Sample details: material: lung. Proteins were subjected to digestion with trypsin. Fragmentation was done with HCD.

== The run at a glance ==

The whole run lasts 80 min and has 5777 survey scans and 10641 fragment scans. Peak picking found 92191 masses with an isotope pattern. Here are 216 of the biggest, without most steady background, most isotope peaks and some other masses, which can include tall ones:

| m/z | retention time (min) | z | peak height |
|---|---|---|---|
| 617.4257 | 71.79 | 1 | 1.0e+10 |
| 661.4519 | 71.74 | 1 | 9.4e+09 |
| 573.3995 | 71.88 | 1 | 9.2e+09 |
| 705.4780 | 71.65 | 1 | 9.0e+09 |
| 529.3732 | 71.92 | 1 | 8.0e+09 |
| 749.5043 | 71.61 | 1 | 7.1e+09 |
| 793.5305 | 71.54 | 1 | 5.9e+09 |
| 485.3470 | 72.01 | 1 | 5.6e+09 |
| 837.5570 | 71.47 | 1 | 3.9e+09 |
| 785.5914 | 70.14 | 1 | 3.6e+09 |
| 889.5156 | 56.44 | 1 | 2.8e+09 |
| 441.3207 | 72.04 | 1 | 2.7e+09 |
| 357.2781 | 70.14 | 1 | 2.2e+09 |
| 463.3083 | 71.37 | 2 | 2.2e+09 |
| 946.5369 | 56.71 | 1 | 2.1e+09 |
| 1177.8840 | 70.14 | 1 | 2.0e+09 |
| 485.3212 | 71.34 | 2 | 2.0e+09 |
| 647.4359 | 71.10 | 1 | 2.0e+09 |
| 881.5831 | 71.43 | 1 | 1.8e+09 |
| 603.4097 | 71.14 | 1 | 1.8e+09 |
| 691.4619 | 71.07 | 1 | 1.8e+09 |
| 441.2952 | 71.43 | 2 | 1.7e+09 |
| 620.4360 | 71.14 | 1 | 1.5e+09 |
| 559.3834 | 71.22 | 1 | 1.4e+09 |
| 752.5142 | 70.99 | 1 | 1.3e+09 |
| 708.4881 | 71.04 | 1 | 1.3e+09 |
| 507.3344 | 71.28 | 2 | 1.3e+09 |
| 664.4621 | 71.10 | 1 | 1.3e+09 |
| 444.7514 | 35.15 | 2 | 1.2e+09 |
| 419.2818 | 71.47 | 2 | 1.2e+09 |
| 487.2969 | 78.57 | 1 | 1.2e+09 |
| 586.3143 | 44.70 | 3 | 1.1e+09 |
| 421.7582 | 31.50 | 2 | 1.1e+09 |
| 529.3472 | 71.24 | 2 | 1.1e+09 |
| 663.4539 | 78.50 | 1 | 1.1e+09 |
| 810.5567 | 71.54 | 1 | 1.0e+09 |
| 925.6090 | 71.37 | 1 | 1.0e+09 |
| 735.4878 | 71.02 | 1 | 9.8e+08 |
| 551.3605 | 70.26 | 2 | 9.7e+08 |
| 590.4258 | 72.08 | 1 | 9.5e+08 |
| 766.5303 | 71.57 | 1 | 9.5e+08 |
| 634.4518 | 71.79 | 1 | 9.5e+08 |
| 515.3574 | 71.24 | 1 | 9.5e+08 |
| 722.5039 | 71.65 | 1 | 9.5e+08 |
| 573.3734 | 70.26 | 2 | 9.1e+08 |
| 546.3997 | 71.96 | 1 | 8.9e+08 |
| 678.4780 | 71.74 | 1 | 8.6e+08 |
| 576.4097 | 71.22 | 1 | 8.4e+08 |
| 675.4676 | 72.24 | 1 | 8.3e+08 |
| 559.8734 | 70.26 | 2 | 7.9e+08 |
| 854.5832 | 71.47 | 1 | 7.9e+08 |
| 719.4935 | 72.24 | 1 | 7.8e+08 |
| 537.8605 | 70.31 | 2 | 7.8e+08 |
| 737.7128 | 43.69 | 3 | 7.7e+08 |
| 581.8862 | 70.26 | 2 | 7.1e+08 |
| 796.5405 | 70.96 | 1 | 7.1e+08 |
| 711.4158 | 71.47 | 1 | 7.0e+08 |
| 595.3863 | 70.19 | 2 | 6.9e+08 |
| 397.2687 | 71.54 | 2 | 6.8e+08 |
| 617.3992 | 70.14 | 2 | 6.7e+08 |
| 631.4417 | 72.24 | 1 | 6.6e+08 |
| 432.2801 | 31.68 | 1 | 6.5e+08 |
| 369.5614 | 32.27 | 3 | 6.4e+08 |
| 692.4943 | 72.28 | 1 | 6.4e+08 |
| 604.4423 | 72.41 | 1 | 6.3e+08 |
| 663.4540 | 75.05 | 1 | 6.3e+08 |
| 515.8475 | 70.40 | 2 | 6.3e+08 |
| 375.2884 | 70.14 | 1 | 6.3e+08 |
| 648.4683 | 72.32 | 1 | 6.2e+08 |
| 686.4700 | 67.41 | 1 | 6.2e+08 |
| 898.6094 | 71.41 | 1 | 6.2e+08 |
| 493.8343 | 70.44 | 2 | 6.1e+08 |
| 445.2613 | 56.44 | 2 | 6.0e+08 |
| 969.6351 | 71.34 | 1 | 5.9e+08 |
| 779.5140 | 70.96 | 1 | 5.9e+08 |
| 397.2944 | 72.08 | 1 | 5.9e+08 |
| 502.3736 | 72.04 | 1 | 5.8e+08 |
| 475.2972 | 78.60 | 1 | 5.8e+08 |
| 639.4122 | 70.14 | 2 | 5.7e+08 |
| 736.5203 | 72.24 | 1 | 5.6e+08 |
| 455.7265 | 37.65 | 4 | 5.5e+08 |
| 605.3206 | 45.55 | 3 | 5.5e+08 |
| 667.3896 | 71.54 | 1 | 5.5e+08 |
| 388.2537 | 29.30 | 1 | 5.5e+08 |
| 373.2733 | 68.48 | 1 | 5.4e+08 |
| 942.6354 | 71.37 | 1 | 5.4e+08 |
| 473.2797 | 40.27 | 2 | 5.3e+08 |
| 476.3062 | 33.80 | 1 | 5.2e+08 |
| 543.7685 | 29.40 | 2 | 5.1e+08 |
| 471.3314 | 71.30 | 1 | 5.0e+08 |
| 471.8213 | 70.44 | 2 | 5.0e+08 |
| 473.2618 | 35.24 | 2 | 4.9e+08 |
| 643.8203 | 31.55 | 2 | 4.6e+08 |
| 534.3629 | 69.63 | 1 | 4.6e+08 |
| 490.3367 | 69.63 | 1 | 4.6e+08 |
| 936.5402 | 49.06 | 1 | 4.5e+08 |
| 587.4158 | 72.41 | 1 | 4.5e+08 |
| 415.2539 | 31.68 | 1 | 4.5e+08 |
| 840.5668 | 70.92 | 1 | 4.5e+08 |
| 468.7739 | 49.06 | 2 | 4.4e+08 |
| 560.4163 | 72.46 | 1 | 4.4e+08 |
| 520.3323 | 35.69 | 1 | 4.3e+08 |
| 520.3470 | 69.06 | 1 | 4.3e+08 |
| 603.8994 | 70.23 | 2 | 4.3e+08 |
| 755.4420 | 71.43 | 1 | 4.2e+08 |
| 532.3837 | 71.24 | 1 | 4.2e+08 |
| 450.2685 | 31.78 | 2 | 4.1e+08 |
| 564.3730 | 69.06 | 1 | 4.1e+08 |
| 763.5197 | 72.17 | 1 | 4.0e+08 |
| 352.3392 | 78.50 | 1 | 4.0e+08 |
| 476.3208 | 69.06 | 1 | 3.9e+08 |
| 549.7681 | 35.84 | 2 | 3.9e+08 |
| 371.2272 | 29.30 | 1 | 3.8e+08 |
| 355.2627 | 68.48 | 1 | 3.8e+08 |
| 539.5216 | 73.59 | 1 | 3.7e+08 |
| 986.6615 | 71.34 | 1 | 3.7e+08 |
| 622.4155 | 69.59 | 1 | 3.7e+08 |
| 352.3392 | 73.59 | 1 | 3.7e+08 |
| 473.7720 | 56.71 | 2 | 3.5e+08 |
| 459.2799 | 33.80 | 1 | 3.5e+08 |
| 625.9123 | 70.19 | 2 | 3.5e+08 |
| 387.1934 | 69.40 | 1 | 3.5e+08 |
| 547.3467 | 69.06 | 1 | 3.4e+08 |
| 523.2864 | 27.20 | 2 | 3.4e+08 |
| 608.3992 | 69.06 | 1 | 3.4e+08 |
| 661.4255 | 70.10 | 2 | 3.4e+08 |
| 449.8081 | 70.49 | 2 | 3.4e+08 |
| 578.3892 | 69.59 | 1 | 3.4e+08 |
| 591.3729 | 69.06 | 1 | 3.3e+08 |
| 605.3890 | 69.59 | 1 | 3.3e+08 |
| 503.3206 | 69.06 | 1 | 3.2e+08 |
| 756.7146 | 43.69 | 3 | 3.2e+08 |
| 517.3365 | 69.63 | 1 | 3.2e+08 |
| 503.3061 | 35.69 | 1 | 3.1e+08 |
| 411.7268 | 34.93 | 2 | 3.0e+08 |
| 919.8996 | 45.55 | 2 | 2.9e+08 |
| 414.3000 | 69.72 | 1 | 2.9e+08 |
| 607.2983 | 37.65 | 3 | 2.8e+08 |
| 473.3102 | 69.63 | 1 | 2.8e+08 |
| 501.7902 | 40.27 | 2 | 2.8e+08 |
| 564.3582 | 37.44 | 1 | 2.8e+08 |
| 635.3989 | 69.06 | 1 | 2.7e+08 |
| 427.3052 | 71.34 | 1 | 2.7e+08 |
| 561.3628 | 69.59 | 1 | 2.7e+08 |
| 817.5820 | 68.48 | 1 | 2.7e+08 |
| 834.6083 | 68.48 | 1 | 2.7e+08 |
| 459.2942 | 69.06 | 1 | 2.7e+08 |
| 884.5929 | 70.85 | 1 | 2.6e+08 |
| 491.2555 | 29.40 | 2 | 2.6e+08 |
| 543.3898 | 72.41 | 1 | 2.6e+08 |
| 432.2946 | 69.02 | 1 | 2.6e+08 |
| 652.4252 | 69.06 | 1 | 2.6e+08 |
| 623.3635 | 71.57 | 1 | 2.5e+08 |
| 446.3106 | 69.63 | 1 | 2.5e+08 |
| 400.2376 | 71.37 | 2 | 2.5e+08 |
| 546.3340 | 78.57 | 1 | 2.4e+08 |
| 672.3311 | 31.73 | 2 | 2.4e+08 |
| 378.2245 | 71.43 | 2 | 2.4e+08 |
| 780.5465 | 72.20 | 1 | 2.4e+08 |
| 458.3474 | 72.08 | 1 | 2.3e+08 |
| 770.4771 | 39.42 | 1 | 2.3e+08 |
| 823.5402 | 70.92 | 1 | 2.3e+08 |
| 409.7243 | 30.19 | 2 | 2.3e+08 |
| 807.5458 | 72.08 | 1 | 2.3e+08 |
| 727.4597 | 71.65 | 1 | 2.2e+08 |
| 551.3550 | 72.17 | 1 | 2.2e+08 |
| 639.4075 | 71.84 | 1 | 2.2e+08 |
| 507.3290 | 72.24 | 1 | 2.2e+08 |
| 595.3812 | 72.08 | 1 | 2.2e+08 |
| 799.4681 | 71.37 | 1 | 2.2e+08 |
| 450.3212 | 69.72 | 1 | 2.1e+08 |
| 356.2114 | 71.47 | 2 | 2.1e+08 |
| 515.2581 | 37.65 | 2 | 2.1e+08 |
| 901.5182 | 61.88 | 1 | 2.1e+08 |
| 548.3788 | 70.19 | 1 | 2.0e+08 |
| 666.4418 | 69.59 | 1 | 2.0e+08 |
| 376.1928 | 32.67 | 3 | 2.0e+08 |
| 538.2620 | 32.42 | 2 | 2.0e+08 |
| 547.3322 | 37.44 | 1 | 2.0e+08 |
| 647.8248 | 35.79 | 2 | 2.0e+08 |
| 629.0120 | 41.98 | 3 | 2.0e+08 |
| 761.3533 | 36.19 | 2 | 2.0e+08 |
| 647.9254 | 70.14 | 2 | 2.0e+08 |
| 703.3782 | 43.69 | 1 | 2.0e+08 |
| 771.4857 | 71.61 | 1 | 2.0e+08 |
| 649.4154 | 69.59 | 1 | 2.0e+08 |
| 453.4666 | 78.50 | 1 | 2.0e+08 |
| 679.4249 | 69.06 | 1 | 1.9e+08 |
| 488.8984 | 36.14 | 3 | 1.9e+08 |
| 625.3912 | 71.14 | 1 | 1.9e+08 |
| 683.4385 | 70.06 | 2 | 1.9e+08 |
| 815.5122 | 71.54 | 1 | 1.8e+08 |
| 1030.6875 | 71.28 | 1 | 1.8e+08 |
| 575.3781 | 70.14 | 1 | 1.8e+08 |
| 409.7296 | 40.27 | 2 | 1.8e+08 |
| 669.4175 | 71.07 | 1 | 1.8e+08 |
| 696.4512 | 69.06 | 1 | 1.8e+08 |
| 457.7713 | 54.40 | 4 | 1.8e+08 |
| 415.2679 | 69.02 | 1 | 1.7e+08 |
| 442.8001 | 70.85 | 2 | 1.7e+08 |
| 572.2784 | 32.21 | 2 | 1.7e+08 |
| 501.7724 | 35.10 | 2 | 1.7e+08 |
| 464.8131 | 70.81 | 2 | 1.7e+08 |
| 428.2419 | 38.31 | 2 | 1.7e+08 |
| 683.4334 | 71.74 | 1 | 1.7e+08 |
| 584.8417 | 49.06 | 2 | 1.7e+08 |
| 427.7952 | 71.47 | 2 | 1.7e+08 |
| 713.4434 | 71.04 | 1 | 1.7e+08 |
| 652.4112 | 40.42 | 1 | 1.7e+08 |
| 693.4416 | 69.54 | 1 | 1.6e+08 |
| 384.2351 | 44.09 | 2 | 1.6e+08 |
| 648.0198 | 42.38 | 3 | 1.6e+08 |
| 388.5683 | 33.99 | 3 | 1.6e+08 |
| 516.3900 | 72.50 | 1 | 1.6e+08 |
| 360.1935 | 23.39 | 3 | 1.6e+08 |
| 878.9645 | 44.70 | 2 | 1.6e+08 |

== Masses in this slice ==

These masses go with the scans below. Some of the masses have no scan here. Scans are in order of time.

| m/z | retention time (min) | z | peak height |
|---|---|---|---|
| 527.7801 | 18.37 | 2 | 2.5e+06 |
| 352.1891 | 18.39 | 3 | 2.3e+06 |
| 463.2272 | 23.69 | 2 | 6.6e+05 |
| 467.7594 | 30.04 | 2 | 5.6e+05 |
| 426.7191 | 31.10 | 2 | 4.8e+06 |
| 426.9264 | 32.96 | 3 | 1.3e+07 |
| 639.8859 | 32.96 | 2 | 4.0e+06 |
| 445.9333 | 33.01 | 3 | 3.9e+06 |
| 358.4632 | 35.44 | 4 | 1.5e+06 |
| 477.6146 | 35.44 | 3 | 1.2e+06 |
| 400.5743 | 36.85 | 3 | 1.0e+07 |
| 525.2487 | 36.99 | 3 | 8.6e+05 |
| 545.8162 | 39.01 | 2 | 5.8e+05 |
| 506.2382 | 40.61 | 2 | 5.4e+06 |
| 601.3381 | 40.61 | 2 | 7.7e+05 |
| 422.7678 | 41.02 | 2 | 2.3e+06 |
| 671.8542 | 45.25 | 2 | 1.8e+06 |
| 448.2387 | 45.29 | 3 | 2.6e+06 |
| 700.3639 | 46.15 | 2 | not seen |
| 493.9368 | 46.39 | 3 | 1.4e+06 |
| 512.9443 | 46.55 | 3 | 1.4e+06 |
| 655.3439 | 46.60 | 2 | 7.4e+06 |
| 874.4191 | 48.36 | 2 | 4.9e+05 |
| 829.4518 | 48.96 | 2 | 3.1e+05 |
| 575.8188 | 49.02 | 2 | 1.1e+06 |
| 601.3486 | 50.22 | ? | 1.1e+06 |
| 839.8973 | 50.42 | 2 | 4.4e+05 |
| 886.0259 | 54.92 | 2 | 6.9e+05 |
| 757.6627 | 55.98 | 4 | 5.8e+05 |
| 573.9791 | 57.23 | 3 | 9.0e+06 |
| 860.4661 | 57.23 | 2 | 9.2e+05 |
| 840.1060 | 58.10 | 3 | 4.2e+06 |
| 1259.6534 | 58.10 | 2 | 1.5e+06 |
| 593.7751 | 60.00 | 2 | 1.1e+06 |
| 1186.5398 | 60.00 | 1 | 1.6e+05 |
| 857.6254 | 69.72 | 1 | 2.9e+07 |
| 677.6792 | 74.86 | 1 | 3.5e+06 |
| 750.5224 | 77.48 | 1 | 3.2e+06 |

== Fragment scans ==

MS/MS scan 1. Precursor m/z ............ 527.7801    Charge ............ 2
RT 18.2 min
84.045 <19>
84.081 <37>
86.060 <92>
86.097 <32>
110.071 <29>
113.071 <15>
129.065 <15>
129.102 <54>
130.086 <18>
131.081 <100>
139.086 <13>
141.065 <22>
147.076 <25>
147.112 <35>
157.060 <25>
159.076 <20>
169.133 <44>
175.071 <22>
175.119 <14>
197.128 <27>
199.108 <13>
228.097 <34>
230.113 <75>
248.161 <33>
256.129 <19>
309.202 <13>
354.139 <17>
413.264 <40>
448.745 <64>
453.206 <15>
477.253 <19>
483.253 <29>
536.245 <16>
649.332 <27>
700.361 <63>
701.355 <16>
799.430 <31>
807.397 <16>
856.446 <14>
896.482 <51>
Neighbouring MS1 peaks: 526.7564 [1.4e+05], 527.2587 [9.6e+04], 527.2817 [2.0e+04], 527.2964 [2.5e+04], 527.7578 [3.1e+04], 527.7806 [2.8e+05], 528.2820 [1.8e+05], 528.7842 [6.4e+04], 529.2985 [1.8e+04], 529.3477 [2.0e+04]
Peak identities: imm(E-H2O) = 84.045, imm(K-NH3) = 84.081, imm(H) = 110.071, y(1)-H2O = 129.102, y(1)-NH3 = 130.086, a(1) = 131.081, y(1) = 147.112, b(1) = 159.076, y(2) = 248.161, b(2) = 256.129, internal SEH = 354.139, y(8)(2+) = 448.745, internal VSEH = 453.206, internal PVSEHV = 649.332, y(6) = 700.361, y(7) = 799.430, b(7) = 807.397, y(8) = 896.482
Best candidate: (+57.02)-TPVSEHVTK 0.85

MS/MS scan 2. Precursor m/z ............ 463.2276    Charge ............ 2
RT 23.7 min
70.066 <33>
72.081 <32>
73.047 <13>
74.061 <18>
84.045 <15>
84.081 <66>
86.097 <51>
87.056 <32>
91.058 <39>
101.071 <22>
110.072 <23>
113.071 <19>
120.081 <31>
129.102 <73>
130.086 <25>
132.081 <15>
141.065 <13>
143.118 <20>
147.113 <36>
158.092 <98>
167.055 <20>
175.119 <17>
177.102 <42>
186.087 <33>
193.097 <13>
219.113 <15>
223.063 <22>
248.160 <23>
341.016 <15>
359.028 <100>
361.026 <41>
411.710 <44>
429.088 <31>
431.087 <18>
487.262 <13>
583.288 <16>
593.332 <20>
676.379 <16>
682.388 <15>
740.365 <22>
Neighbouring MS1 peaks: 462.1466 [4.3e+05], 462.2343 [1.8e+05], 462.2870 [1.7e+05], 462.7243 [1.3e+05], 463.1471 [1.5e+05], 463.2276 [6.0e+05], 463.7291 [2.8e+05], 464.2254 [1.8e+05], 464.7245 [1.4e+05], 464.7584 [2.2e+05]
Peak identities: imm(T) = 74.061, imm(K-NH3) = 84.081, imm(L/I) = 86.097, a(1) = 87.056, y(1)-H2O = 129.102, y(1)-NH3 = 130.086, y(1) = 147.113, a(2) = 158.092, b(2) = 186.087, y(2) = 248.160, y(5) = 593.332, y(6) = 740.365
Best candidate: (+57.02)-GAM(+15.99)TMLTK 0.60

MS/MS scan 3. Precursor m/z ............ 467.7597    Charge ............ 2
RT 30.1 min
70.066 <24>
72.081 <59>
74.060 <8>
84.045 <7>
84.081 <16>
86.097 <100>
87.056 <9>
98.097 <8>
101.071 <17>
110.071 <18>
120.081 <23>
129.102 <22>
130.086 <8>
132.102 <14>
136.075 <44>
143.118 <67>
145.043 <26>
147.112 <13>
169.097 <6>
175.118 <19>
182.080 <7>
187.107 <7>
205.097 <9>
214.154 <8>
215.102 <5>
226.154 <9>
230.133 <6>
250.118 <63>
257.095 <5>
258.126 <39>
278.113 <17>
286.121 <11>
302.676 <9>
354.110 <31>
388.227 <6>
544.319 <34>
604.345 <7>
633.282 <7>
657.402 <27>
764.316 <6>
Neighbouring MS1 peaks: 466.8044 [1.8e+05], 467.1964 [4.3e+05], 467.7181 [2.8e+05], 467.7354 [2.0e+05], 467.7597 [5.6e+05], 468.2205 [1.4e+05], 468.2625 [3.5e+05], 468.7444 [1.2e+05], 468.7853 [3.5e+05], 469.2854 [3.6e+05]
Peak identities: imm(V) = 72.081, imm(L/I) = 86.097, a(1) = 87.056, imm(Y) = 136.075, y(1) = 175.118, a(2) = 250.118, b(2) = 278.113, y(3) = 388.227, y(5) = 544.319, y(6) = 657.402
Best candidate: (+57.02)-GYIGVVNR 0.55

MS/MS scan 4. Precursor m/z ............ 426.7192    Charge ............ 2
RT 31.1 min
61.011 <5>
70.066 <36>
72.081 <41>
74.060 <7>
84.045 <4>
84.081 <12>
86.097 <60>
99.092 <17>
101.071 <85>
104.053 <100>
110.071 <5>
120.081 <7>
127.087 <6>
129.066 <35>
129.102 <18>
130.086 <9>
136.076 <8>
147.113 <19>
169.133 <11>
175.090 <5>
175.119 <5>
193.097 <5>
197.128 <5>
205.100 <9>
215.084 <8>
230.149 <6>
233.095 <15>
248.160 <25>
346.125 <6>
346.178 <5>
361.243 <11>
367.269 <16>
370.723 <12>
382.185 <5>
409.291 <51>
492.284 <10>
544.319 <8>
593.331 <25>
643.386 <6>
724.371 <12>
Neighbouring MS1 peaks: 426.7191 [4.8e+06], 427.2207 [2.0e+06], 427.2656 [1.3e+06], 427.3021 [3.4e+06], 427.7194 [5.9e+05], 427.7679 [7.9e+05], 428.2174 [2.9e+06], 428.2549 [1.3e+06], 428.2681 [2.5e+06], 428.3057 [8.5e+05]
Peak identities: imm(T) = 74.060, imm(K-NH3) = 84.081, imm(L/I) = 86.097, a(2) = 101.071, imm(M) = 104.053, b(2) = 129.066, y(1)-H2O = 129.102, y(1)-NH3 = 130.086, y(1) = 147.113, internal MT-CO = 205.100, internal MT-H2O = 215.084, y(2)-H2O = 230.149, internal MT = 233.095, y(2) = 248.160, internal TML = 346.178, y(3) = 361.243, y(4) = 492.284, y(5) = 593.331, y(6) = 724.371
Best candidate: GAMTMLTK 0.99

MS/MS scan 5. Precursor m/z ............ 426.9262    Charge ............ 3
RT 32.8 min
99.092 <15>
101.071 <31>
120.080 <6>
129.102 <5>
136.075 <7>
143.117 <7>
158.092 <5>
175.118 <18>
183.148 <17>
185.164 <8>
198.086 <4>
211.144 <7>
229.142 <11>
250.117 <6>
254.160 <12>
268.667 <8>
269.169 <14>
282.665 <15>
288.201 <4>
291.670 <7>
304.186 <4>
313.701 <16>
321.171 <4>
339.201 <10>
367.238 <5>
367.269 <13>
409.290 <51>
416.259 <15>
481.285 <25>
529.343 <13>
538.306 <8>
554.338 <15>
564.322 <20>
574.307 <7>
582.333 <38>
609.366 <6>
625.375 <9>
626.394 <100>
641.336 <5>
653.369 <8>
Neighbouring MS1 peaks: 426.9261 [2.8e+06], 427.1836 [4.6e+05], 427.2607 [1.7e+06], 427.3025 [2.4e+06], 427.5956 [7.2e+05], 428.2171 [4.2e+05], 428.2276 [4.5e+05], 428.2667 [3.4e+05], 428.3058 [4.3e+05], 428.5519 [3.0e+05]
Peak identities: imm(Q) = 101.071, y(1)-NH3 = 158.092, y(1) = 175.118, internal PL-CO = 183.148, internal PL = 211.144, b(2) = 254.160, b(5)-H2O(2+) = 282.665, y(2) = 288.201, b(5)(2+) = 291.670, y(5)(2+) = 313.701, internal PIQ = 339.201, y(3) = 416.259, b(4) = 481.285, y(4) = 529.343, a(5) = 554.338, b(5)-H2O = 564.322, b(5) = 582.333, y(5)-NH3 = 609.366, a(6) = 625.375, y(5) = 626.394, b(6) = 653.369
Best candidate: RPLNTAPIQLR 0.99

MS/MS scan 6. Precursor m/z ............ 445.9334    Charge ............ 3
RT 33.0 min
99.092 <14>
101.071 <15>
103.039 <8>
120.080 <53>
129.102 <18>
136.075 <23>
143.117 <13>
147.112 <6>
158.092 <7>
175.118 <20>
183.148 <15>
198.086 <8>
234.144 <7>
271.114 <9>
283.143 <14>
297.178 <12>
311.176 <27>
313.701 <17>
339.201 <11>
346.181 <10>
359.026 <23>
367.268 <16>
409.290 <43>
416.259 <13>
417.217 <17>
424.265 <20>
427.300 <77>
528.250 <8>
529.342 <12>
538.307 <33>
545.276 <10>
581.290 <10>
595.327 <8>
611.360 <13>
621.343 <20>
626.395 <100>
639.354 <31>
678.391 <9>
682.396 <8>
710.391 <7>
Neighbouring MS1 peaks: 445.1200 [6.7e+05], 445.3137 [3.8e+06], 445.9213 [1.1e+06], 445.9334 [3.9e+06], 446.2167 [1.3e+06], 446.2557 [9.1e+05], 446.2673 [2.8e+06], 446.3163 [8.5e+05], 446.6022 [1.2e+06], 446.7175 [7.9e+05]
Relative to scan 5, this peptide measures about 57.02 Da heavier. The peaks in common include that scan's y(1), y(3), y(4), y(5) and y(5)(2+). Shifted by that mass: scan 5's b(4) to 538.307, b(5) to 639.354, b(6) to 710.391.
Peak identities: imm(Q) = 101.071, y(1)-NH3 = 158.092, y(1) = 175.118, b(5)-H2O(2+) = 311.176, y(5)(2+) = 313.701, internal PIQ = 339.201, y(3) = 416.259, b(3) = 424.265, y(4) = 529.342, b(4) = 538.307, a(5) = 611.360, b(5)-H2O = 621.343, y(5) = 626.395, b(5) = 639.354, a(6) = 682.396, b(6) = 710.391
Best candidate: (+57.02)-RPLNTAPIQLR 0.65

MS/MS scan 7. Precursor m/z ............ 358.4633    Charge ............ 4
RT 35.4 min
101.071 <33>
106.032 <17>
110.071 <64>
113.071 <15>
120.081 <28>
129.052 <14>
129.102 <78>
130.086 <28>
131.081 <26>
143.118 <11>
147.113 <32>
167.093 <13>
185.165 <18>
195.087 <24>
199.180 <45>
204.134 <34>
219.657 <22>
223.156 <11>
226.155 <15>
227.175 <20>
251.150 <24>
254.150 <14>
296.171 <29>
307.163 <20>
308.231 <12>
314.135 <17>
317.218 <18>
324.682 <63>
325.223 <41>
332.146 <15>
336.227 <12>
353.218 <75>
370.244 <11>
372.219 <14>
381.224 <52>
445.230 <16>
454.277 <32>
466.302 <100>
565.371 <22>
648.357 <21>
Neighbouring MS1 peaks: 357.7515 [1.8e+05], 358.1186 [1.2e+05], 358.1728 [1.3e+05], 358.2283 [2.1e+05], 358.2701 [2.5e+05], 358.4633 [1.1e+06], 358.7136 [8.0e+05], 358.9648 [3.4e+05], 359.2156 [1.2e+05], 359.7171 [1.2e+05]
Peak identities: imm(H) = 110.071, y(1)-H2O = 129.102, y(1)-NH3 = 130.086, y(1) = 147.113, y(2) = 204.134, y(5)(2+) = 296.171, y(3) = 317.218, y(6)(2+) = 324.682, internal GHH = 332.146, y(7)(2+) = 381.224, internal LGHH = 445.230, y(4) = 454.277, y(6) = 648.357
Best candidate: NMIVIVLGHHLGK 0.99

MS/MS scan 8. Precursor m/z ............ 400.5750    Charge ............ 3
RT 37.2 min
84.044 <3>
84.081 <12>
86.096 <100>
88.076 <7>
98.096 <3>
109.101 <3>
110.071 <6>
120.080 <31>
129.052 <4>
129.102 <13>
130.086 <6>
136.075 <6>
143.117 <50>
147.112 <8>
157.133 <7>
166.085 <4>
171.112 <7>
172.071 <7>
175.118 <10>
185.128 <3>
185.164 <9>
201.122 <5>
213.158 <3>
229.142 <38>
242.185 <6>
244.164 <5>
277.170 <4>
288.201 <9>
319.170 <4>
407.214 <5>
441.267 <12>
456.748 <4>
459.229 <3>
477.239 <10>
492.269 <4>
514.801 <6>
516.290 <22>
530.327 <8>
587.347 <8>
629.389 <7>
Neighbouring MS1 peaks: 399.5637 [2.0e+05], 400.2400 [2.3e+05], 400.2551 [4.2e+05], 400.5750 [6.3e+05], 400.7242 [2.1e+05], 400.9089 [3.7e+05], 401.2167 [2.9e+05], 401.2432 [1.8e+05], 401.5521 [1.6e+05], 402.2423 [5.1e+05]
Peak identities: none
Best candidate: no confident match

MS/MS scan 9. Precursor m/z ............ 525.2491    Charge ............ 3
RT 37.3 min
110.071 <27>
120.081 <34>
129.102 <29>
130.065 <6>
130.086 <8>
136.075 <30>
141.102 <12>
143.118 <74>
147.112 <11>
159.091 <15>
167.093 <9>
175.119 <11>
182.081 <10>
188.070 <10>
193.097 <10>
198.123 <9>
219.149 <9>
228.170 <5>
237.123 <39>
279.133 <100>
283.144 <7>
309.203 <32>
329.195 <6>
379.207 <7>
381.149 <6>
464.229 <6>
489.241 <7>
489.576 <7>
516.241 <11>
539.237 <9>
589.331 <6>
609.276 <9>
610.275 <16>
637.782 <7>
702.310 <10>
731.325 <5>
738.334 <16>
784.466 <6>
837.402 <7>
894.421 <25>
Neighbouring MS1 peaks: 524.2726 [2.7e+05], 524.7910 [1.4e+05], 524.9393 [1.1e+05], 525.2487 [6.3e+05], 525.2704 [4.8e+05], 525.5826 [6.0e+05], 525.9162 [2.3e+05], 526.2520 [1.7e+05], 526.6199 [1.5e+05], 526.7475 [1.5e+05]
Peak identities: imm(H) = 110.071, imm(F) = 120.081, a(1) = 143.118, imm(W) = 159.091, y(1) = 175.119, a(2) = 329.195, y(3) = 379.207, internal ADHG = 381.149, y(9)(2+) = 516.241, y(4) = 539.237, y(11)(2+) = 609.276, y(5) = 610.275, y(12)(2+) = 702.310, y(6) = 738.334, y(7) = 837.402, y(8) = 894.421
Best candidate: (+57.02)-LWADHGVQAC(+57.02)FGR 0.85

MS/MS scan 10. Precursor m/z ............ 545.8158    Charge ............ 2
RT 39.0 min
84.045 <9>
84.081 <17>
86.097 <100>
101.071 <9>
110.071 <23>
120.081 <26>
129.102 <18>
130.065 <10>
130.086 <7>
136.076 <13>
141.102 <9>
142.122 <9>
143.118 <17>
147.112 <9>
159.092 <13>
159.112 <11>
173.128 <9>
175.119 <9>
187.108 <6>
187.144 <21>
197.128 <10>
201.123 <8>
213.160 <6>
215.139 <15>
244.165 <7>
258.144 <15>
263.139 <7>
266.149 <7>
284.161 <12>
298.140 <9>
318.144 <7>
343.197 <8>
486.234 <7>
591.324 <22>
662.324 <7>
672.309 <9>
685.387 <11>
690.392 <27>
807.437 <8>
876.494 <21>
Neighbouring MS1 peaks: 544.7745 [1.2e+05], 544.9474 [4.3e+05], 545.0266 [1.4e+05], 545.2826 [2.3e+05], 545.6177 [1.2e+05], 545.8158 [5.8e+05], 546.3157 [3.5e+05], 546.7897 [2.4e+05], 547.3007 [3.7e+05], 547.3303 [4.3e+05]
Peak identities: imm(L/I) = 86.097, imm(F) = 120.081, internal SV-CO = 159.112, internal VT-CO = 173.128, internal SV = 187.108, a(2) = 187.144, b(2)-H2O = 197.128, internal VT = 201.123, b(2) = 215.139, y(2) = 263.139, b(3)-H2O = 284.161, y(5) = 591.324, y(6) = 690.392, y(8) = 876.494
Best candidate: LTSVVTARPF 0.80

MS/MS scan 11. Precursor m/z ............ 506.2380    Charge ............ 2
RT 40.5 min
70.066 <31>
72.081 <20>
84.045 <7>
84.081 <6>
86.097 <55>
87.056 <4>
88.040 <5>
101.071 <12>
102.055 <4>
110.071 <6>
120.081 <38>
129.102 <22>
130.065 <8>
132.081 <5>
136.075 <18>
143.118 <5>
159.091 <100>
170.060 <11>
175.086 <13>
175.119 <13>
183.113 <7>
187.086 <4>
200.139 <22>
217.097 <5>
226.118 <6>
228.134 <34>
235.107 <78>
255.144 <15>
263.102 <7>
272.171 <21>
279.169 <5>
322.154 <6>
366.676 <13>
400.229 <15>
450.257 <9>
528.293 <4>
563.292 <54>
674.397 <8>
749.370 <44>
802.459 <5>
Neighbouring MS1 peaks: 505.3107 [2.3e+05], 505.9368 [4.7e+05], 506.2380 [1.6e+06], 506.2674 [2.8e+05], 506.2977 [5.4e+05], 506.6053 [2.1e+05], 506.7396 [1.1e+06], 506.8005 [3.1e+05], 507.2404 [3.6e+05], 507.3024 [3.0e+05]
Peak identities: imm(P) = 70.066, imm(Q-NH3) = 84.045, a(1) = 88.040, imm(Q) = 101.071, imm(F) = 120.081, imm(Y) = 136.075, imm(W) = 159.091, y(1) = 175.119, internal QP = 226.118, a(2) = 235.107, y(2)-NH3 = 255.144, b(2) = 263.102, y(2) = 272.171, y(5)-NH3(2+) = 366.676, y(3) = 400.229, y(4) = 563.292, y(5) = 749.370
Best candidate: DFWYQPR 0.99

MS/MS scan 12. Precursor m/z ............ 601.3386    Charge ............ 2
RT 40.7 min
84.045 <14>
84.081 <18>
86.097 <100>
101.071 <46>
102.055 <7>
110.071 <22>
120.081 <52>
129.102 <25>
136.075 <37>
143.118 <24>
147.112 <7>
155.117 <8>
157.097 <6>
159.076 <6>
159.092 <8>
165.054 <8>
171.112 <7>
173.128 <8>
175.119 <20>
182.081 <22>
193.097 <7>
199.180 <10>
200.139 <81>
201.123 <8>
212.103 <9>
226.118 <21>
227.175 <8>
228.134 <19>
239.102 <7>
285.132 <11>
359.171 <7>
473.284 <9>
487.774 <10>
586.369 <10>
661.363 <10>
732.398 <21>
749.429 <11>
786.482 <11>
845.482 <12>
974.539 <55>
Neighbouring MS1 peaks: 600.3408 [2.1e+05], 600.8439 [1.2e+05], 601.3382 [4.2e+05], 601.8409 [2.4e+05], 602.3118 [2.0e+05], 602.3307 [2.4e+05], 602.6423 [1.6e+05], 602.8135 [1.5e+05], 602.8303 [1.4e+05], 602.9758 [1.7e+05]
Peak identities: none
Best candidate: no peptide assigned

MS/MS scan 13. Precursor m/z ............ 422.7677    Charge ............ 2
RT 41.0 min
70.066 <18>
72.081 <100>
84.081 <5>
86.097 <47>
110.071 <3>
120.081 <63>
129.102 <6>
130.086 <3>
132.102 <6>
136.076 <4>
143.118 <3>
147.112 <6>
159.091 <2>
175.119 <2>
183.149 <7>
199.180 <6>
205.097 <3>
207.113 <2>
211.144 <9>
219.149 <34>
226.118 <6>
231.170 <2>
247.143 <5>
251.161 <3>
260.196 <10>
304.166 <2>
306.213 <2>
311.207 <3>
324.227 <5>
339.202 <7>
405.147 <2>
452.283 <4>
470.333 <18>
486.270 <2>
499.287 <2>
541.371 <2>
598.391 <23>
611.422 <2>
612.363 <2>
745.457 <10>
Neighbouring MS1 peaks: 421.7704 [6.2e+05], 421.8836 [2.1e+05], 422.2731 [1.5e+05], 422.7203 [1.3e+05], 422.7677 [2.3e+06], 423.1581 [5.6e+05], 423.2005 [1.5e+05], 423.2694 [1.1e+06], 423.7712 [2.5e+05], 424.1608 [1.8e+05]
Peak identities: imm(P) = 70.066, imm(V) = 72.081, imm(K-NH3) = 84.081, imm(L/I) = 86.097, imm(F) = 120.081, y(1)-H2O = 129.102, y(1)-NH3 = 130.086, y(1) = 147.112, internal PL-CO = 183.149, internal FG = 205.097, internal PL = 211.144, a(2) = 219.149, internal GAP = 226.118, b(2) = 247.143, y(2) = 260.196, b(3) = 304.166, internal PLL = 324.227, internal GAPL = 339.202, y(4) = 470.333, y(5) = 541.371, y(6) = 598.391, y(7) = 745.457
Best candidate: VFGAPLLK 0.99

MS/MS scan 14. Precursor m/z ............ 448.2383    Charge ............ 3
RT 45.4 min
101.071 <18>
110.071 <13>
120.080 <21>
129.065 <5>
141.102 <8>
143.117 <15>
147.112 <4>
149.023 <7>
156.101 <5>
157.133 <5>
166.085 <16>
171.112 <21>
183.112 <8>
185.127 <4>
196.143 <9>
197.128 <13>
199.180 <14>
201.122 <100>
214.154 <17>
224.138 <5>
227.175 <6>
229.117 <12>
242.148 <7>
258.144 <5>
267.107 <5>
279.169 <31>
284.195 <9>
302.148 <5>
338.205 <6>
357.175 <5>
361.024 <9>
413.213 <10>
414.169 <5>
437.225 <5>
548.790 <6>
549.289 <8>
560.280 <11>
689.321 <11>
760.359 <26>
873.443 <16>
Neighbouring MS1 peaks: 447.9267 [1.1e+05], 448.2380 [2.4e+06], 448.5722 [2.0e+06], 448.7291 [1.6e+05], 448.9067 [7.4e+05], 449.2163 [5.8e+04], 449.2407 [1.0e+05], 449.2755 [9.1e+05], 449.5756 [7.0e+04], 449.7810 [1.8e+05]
Peak identities: imm(Q) = 101.071, imm(H) = 110.071, imm(F) = 120.080, y(1) = 147.112, internal LA-CO = 157.133, internal LA = 185.127, internal IL-CO = 199.180, a(2) = 201.122, internal LQ-CO = 214.154, internal IL = 227.175, b(2) = 229.117, internal LQ = 242.148, y(2)-H2O = 258.144, internal HE = 267.107, b(3) = 357.175, y(3) = 413.213, y(7)(2+) = 437.225, y(9)-H2O(2+) = 548.790, y(9)-H2O(2+)+i = 549.289, y(4) = 560.280, y(5) = 689.321, y(6) = 760.359, y(7) = 873.443
Best candidate: DLQILAEFHEK 0.99

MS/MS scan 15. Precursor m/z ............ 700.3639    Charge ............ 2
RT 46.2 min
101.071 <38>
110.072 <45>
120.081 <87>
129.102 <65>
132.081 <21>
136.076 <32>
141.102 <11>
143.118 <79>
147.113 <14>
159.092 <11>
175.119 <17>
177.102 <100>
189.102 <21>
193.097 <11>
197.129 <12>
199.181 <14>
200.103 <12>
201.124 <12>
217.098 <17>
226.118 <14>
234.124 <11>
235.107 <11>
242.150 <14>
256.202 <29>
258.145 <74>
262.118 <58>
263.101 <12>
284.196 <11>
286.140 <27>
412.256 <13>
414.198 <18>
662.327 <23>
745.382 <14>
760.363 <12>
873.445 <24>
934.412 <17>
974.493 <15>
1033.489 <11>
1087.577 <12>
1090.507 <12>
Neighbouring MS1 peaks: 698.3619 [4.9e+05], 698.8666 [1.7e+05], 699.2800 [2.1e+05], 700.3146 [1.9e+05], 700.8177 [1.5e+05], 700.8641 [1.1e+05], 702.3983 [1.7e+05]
Peak identities: imm(Q) = 101.071, imm(H) = 110.072, imm(F) = 120.081, y(1)-H2O = 129.102, y(1) = 147.113, a(2) = 258.145, b(2) = 286.140, b(3) = 414.198, y(6) = 760.363, y(7) = 873.445
Best candidate: (+57.02)-DLQILAEFHEK 0.30; or D(+57.02)LQILAEFHEK 0.20

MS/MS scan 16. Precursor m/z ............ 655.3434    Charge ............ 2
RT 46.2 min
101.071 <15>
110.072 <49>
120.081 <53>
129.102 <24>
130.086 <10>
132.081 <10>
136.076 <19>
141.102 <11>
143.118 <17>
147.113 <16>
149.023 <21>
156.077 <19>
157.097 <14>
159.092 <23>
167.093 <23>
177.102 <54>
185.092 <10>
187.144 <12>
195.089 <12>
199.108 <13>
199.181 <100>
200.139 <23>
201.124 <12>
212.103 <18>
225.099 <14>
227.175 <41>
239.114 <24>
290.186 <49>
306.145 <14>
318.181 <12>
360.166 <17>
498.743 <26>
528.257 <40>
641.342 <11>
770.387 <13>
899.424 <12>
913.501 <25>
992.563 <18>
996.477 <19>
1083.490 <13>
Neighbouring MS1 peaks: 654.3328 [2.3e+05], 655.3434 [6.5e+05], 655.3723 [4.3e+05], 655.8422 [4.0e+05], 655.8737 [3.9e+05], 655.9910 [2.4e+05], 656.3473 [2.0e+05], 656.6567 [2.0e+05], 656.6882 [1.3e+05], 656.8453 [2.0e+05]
Peak identities: imm(H) = 110.072, imm(F) = 120.081, internal SP-CO = 157.097, internal SP = 185.092, a(2) = 199.181, internal IS = 201.124, b(2) = 227.175, y(3) = 360.166, y(9)(2+) = 498.743, y(5) = 528.257, y(6) = 641.342, y(7) = 770.387, y(8) = 899.424, y(9) = 996.477
Best candidate: LISPEELPAHFG 0.99

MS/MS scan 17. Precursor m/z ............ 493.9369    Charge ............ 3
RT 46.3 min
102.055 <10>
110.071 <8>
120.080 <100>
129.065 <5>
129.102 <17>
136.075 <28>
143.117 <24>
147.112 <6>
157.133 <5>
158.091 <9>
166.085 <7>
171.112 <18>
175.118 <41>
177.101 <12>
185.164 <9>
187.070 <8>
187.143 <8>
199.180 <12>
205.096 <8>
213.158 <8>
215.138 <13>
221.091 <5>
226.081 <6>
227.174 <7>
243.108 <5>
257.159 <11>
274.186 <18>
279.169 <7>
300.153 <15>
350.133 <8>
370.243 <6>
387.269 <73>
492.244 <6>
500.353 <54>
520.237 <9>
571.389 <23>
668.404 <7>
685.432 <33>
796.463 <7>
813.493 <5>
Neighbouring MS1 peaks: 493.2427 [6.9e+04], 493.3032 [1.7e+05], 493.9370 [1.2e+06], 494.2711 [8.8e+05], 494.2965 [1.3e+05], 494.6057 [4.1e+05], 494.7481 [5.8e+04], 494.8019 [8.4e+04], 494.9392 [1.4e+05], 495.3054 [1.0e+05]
Peak identities: imm(E) = 102.055, imm(F) = 120.080, imm(Y) = 136.075, a(2) = 143.117, y(1)-NH3 = 158.091, b(2) = 171.112, y(1) = 175.118, internal GF-CO = 177.101, internal LV-CO = 185.164, internal GE = 187.070, internal IL-CO = 199.180, internal GF = 205.096, internal LV = 213.158, internal YG = 221.091, internal IL = 227.174, internal QN = 243.108, y(2)-NH3 = 257.159, y(2) = 274.186, b(3) = 300.153, internal GEY = 350.133, y(3)-NH3 = 370.243, y(3) = 387.269, a(5) = 492.244, y(4) = 500.353, b(5) = 520.237, y(5) = 571.389, y(6)-NH3 = 668.404, y(6) = 685.432, y(7)-NH3 = 796.463, y(7) = 813.493
Best candidate: LGEYGFQNAILVR 0.75; or LGEYGFQNALIVR 0.25

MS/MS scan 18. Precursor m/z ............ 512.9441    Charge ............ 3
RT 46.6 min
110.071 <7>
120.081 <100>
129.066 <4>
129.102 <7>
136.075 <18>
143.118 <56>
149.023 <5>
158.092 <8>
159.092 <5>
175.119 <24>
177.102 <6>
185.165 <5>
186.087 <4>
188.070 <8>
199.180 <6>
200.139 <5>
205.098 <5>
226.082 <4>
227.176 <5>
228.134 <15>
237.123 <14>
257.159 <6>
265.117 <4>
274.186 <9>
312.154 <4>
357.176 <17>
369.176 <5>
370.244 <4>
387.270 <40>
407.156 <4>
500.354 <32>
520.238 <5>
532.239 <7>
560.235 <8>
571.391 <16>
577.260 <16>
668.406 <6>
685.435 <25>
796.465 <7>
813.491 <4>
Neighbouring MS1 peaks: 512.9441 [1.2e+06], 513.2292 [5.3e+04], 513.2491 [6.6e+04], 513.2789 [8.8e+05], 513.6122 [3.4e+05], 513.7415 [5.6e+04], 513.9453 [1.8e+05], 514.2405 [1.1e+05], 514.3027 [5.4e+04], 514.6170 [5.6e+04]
Peak identities: imm(F) = 120.081, imm(Y) = 136.075, a(1) = 143.118, y(1)-NH3 = 158.092, y(1) = 175.119, internal GF-CO = 177.102, internal NA = 186.087, internal IL-CO = 199.180, a(2) = 200.139, internal GF = 205.098, internal IL = 227.176, b(2) = 228.134, y(2)-NH3 = 257.159, y(2) = 274.186, b(3) = 357.176, y(3)-NH3 = 370.244, y(3) = 387.270, internal GEYG = 407.156, y(4) = 500.354, b(4) = 520.238, y(5) = 571.391, b(5) = 577.260, y(6)-NH3 = 668.406, y(6) = 685.435, y(7)-NH3 = 796.465, y(7) = 813.491
Best candidate: (+57.02)-LGEYGFQNAILVR 0.50; or (+57.02)-LGEYGFQNALIVR 0.25

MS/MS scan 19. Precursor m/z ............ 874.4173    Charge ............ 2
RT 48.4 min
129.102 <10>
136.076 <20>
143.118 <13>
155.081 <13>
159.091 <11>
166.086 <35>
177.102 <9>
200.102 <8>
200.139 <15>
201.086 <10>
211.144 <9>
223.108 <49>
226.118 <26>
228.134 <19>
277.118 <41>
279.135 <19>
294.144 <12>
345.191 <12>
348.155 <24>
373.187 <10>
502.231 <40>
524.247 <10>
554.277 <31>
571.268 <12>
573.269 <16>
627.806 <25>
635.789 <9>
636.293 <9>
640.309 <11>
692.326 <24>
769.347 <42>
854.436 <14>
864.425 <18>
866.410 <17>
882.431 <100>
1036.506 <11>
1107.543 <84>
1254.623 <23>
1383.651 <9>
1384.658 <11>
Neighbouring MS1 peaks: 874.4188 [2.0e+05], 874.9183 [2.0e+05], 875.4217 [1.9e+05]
Peak identities: internal PG = 155.081, y(1) = 166.086, internal AAG = 200.102, internal EA = 201.086, internal LP = 211.144, y(2) = 223.108, internal PGA = 226.118, internal FE = 277.118, y(3) = 294.144, internal AFE = 348.155, internal PGAF = 373.187, internal PGAFE = 502.231, b(12)(2+) = 554.277, internal PGAFEA = 573.269, b(13)(2+) = 627.806, b(7) = 640.309, b(14)(2+) = 692.326, b(8) = 769.347, a(9) = 854.436, b(9)-H2O = 864.425, y(9) = 866.410, b(9) = 882.431, b(11) = 1036.506, b(12) = 1107.543, b(13) = 1254.623, b(14) = 1383.651, b(14)+i = 1384.658
Best candidate: SGTIGSHELPGAFEAAGF 0.99

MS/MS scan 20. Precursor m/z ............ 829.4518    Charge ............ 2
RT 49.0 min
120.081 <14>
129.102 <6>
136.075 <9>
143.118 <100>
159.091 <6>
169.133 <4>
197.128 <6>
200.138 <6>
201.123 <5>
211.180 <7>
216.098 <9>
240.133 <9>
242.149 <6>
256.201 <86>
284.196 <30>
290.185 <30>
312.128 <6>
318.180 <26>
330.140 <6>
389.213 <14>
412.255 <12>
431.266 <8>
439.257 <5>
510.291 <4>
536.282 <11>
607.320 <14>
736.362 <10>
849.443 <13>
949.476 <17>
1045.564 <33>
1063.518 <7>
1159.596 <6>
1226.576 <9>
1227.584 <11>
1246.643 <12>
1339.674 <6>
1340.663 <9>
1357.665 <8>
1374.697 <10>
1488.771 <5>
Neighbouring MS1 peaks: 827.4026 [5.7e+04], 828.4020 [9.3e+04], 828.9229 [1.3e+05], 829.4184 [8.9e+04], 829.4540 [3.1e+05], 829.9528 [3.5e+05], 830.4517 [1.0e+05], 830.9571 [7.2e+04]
Peak identities: imm(F) = 120.081, y(1)-H2O = 129.102, a(1) = 143.118, internal PV-CO = 169.133, internal PV = 197.128, y(2)-H2O = 200.138, y(2)-NH3 = 201.123, internal QS = 216.098, internal LQ = 242.149, a(2) = 256.201, b(2) = 284.196, internal QSN-H2O = 312.128, internal QSN = 330.140, y(4) = 389.213, b(3) = 412.255, internal PVLE = 439.257, internal PVLEA = 510.291, y(5) = 536.282, y(6) = 607.320, y(7) = 736.362, y(8) = 849.443, y(10) = 1045.564, y(11) = 1159.596, y(12) = 1246.643, y(13)-NH3 = 1357.665, y(13) = 1374.697
Best candidate: (+57.02)-LLQSNPVLEAFGNAK 0.70

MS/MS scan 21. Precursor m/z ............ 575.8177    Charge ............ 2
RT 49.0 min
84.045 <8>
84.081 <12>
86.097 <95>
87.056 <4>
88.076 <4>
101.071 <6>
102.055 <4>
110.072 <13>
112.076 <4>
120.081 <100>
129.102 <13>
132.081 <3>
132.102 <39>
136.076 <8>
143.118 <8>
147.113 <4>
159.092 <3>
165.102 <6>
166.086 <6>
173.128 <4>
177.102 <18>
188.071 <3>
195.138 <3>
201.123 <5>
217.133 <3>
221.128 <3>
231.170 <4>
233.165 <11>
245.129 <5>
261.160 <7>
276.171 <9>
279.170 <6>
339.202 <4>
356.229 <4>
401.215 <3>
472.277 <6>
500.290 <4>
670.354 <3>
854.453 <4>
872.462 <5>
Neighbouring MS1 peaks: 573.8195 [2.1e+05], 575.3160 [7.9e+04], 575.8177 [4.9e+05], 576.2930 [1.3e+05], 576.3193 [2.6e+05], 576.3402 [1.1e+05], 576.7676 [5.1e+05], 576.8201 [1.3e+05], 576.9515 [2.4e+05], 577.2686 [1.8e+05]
Peak identities: imm(K-NH3) = 84.081, imm(L/I) = 86.097, imm(N) = 87.056, imm(F) = 120.081, y(1) = 132.102, internal PF-CO = 217.133, internal PF = 245.129, y(2)-H2O = 261.160, y(2) = 279.170, b(3)-NH3 = 339.202, b(3) = 356.229, b(8)-H2O = 854.453, b(8) = 872.462
Best candidate: KLNPFGNTFL 0.55

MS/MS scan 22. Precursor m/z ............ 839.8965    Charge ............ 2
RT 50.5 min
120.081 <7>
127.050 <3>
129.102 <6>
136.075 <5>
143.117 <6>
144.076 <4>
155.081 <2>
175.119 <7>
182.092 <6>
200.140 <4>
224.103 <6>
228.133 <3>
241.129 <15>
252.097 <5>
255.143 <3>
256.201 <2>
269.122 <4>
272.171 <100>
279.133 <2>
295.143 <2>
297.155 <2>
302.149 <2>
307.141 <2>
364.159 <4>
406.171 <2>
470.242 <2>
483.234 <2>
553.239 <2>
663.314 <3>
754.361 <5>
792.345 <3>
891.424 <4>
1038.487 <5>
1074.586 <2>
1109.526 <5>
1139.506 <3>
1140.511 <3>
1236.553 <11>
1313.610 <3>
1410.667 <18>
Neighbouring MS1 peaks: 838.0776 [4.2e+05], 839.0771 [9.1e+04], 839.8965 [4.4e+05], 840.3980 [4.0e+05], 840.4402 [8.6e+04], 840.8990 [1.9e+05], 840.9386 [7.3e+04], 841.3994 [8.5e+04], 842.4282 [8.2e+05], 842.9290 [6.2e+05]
Peak identities: imm(F) = 120.081, a(1) = 144.076, internal PG = 155.081, y(1) = 175.119, a(2) = 241.129, b(2)-NH3 = 252.097, y(2)-NH3 = 255.143, b(2) = 269.122, y(2) = 272.171, internal PGF = 302.149, b(4)-NH3 = 406.171, internal PPGFA = 470.242, b(5)-NH3 = 553.239, y(5) = 663.314, y(13)(2+) = 754.361, y(6) = 792.345, y(7) = 891.424, y(8) = 1038.487, y(9) = 1109.526, y(11) = 1313.610, y(12) = 1410.667
Best candidate: (+57.02)-NPPGFAFVEFEDPR 0.80

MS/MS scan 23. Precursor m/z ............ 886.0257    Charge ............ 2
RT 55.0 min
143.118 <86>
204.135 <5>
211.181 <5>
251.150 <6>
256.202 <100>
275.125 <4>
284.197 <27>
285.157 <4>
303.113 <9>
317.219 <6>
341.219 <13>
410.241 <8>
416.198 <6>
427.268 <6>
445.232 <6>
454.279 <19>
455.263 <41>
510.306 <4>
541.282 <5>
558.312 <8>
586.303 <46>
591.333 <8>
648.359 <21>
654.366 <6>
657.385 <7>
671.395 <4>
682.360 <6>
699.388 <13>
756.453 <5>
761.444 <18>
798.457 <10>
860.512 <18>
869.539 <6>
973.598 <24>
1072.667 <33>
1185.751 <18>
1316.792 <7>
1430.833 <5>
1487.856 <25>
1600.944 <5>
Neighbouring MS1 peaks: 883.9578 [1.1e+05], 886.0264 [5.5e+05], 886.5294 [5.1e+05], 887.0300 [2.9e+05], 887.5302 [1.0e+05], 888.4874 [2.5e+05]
Relative to scan 7, the neutral mass is about 340.21 Da heavier. The peaks in common include scan 7's y(2), y(3), y(4) and y(6).
Peak identities: a(1) = 143.118, y(2) = 204.135, internal HL = 251.150, a(2) = 256.202, internal HH = 275.125, b(2) = 284.197, internal LGN = 285.157, internal GNM = 303.113, y(3) = 317.219, b(3) = 341.219, internal LGNM = 416.198, a(4) = 427.268, internal LGHH = 445.232, y(4) = 454.279, b(4) = 455.263, a(5) = 558.312, b(5) = 586.303, y(5) = 591.333, y(6) = 648.359, a(6) = 671.395, b(6)-NH3 = 682.360, b(6) = 699.388, y(7) = 761.444, b(7) = 798.457, y(8) = 860.512, y(9) = 973.598, y(10) = 1072.667, y(11) = 1185.751, y(12) = 1316.792, y(13) = 1430.833, y(14) = 1487.856, y(15) = 1600.944
Best candidate: (+57.02)-LLGNMIVIVLGHHLGK 0.90

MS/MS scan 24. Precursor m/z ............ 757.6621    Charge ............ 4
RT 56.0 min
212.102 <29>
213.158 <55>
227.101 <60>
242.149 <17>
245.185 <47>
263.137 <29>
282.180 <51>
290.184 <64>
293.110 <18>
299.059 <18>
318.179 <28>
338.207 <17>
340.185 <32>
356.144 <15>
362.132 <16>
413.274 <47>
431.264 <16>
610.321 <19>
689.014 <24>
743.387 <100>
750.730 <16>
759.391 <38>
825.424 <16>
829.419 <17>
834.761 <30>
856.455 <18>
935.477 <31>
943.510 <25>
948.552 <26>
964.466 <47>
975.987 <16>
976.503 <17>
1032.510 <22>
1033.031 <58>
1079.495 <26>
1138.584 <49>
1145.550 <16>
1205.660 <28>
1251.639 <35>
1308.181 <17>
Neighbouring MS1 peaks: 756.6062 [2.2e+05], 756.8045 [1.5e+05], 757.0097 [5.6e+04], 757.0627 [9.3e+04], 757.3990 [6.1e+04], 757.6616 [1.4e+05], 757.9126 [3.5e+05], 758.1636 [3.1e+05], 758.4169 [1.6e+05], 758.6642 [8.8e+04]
Peak identities: b(2) = 213.158, y(2) = 245.185, internal IPA = 282.180, internal PEI = 340.185, b(4) = 413.274, b(20)(3+) = 759.391, b(22)(3+) = 834.761, b(9) = 948.552, b(18)(2+) = 1033.031, b(20)(2+) = 1138.584, b(11) = 1205.660, b(22)(2+) = 1251.639, b(23)(2+) = 1308.181
Best candidate: VLLSLEHGVWAPNLHFHNPNPEIPALL 0.90

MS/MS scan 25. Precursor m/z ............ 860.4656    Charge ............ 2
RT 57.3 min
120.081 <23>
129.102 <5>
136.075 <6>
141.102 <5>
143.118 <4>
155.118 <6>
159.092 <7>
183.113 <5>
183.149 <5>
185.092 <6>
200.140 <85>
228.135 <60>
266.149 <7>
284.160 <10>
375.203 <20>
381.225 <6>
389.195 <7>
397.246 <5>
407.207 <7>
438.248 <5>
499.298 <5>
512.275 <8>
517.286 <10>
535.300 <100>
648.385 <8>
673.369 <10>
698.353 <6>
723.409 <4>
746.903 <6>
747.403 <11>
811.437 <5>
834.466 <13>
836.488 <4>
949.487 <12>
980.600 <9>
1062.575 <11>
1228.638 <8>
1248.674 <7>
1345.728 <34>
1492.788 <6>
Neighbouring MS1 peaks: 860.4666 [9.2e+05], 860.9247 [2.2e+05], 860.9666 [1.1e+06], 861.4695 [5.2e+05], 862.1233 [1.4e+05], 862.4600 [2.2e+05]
Peak identities: imm(F) = 120.081, y(1)-H2O = 129.102, imm(W) = 159.092, internal PS = 185.092, a(2) = 200.140, b(2) = 228.135, internal PSV-H2O = 266.149, internal PSV = 284.160, b(3) = 375.203, y(3) = 381.225, internal PGPH = 389.195, internal PSVL = 397.246, y(4) = 438.248, internal PSVLD = 512.275, y(5) = 535.300, y(6) = 648.385, y(12)(2+) = 673.369, internal PSVLDW = 698.353, y(13)(2+) = 746.903, y(7) = 834.466, y(8) = 949.487, y(9) = 1062.575, y(11) = 1248.674, y(12) = 1345.728, y(13) = 1492.788
Best candidate: NIFPSVLDWIPGPHK 0.99

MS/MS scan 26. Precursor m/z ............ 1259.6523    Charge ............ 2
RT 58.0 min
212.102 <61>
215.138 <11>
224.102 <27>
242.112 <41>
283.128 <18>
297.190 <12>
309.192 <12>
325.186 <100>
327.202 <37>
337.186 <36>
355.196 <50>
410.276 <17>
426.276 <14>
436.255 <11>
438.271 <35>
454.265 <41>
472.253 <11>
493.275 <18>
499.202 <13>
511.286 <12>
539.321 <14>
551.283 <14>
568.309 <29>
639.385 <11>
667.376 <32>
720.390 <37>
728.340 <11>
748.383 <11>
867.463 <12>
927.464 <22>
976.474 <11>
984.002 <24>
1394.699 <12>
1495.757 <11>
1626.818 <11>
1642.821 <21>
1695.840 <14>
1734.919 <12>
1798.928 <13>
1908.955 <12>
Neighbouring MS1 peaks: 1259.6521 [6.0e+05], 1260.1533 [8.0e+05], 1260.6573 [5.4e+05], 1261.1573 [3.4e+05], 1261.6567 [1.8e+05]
Peak identities: y(2) = 283.128, b(6)-H2O = 493.275, b(6) = 511.286, y(6) = 720.390, y(7) = 867.463, y(15) = 1695.840, b(18)-CH4SO = 1734.919, b(18) = 1798.928, y(17) = 1908.955
Best candidate: GVPGSIVNVSSM(+15.99)VAHVTFPNLITY 0.90

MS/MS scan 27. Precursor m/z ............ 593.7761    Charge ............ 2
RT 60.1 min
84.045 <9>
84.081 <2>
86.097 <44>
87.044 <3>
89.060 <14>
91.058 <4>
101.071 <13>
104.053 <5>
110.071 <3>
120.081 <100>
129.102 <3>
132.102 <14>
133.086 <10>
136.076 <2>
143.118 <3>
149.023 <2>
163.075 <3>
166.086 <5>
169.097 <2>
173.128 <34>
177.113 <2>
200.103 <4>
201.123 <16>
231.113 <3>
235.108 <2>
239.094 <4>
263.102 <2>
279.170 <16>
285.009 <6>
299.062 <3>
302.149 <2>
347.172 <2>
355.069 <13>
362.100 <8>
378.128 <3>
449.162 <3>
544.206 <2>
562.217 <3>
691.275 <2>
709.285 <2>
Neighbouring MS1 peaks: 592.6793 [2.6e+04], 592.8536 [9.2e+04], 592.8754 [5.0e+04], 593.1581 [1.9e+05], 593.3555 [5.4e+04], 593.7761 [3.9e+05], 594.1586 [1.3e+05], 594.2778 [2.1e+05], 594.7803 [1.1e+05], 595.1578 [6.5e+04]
Peak identities: imm(Q-NH3) = 84.045, imm(L/I) = 86.097, imm(Q) = 101.071, imm(M) = 104.053, imm(F) = 120.081, y(1) = 132.102, a(2) = 173.128, internal AQ = 200.103, b(2) = 201.123, internal DF-CO = 235.108, internal DF = 263.102, y(2) = 279.170, internal FAQ = 347.172, internal MDD = 362.100, internal DDF = 378.128, internal DDFA = 449.162, b(5)-H2O = 544.206, b(5) = 562.217, b(6)-H2O = 691.275, b(6) = 709.285
Best candidate: TVMDDFAQFL 0.99

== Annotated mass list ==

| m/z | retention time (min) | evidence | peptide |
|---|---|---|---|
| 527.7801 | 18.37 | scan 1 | (+57.02)-TPVSEHVTK |
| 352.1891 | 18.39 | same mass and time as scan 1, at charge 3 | (+57.02)-TPVSEHVTK |
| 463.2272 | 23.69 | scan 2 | (+57.02)-GAM(+15.99)TMLTK (uncertain) |
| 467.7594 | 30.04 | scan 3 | (+57.02)-GYIGVVNR (uncertain) |
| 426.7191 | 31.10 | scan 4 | GAMTMLTK |
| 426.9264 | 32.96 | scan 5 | RPLNTAPIQLR |
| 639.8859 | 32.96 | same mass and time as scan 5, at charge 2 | RPLNTAPIQLR |
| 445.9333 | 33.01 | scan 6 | (+57.02)-RPLNTAPIQLR (uncertain) |
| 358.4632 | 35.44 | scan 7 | NMIVIVLGHHLGK |
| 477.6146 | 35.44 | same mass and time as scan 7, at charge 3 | NMIVIVLGHHLGK |
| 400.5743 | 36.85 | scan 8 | unassigned |
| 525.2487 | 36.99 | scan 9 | (+57.02)-LWADHGVQAC(+57.02)FGR |
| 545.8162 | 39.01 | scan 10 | LTSVVTARPF (uncertain) |
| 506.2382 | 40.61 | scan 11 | DFWYQPR |
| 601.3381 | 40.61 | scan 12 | unassigned |
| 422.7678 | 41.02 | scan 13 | VFGAPLLK |
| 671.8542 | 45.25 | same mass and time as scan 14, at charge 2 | DLQILAEFHEK |
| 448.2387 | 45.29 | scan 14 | DLQILAEFHEK |
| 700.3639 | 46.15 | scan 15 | (+57.02)-DLQILAEFHEK (only a guess) |
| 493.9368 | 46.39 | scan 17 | LGEYGFQNAILVR (I or L uncertain) |
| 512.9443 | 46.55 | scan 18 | (+57.02)-LGEYGFQNAILVR (only a guess) |
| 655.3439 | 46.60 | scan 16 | LISPEELPAHFG |
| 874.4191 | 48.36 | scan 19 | SGTIGSHELPGAFEAAGF |
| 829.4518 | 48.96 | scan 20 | (+57.02)-LLQSNPVLEAFGNAK (uncertain) |
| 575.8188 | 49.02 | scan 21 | KLNPFGNTFL (uncertain) |
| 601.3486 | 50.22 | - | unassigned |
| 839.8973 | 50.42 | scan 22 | (+57.02)-NPPGFAFVEFEDPR (uncertain) |
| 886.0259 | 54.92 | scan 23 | (+57.02)-LLGNMIVIVLGHHLGK |
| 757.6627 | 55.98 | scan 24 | VLLSLEHGVWAPNLHFHNPNPEIPALL |
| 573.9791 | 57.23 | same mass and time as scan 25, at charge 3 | NIFPSVLDWIPGPHK |
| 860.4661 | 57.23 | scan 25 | NIFPSVLDWIPGPHK |
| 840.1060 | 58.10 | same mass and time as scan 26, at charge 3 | GVPGSIVNVSSM(+15.99)VAHVTFPNLITY |
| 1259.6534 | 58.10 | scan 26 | GVPGSIVNVSSM(+15.99)VAHVTFPNLITY |
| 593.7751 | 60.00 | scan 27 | TVMDDFAQFL |
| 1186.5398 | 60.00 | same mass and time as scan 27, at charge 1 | TVMDDFAQFL |
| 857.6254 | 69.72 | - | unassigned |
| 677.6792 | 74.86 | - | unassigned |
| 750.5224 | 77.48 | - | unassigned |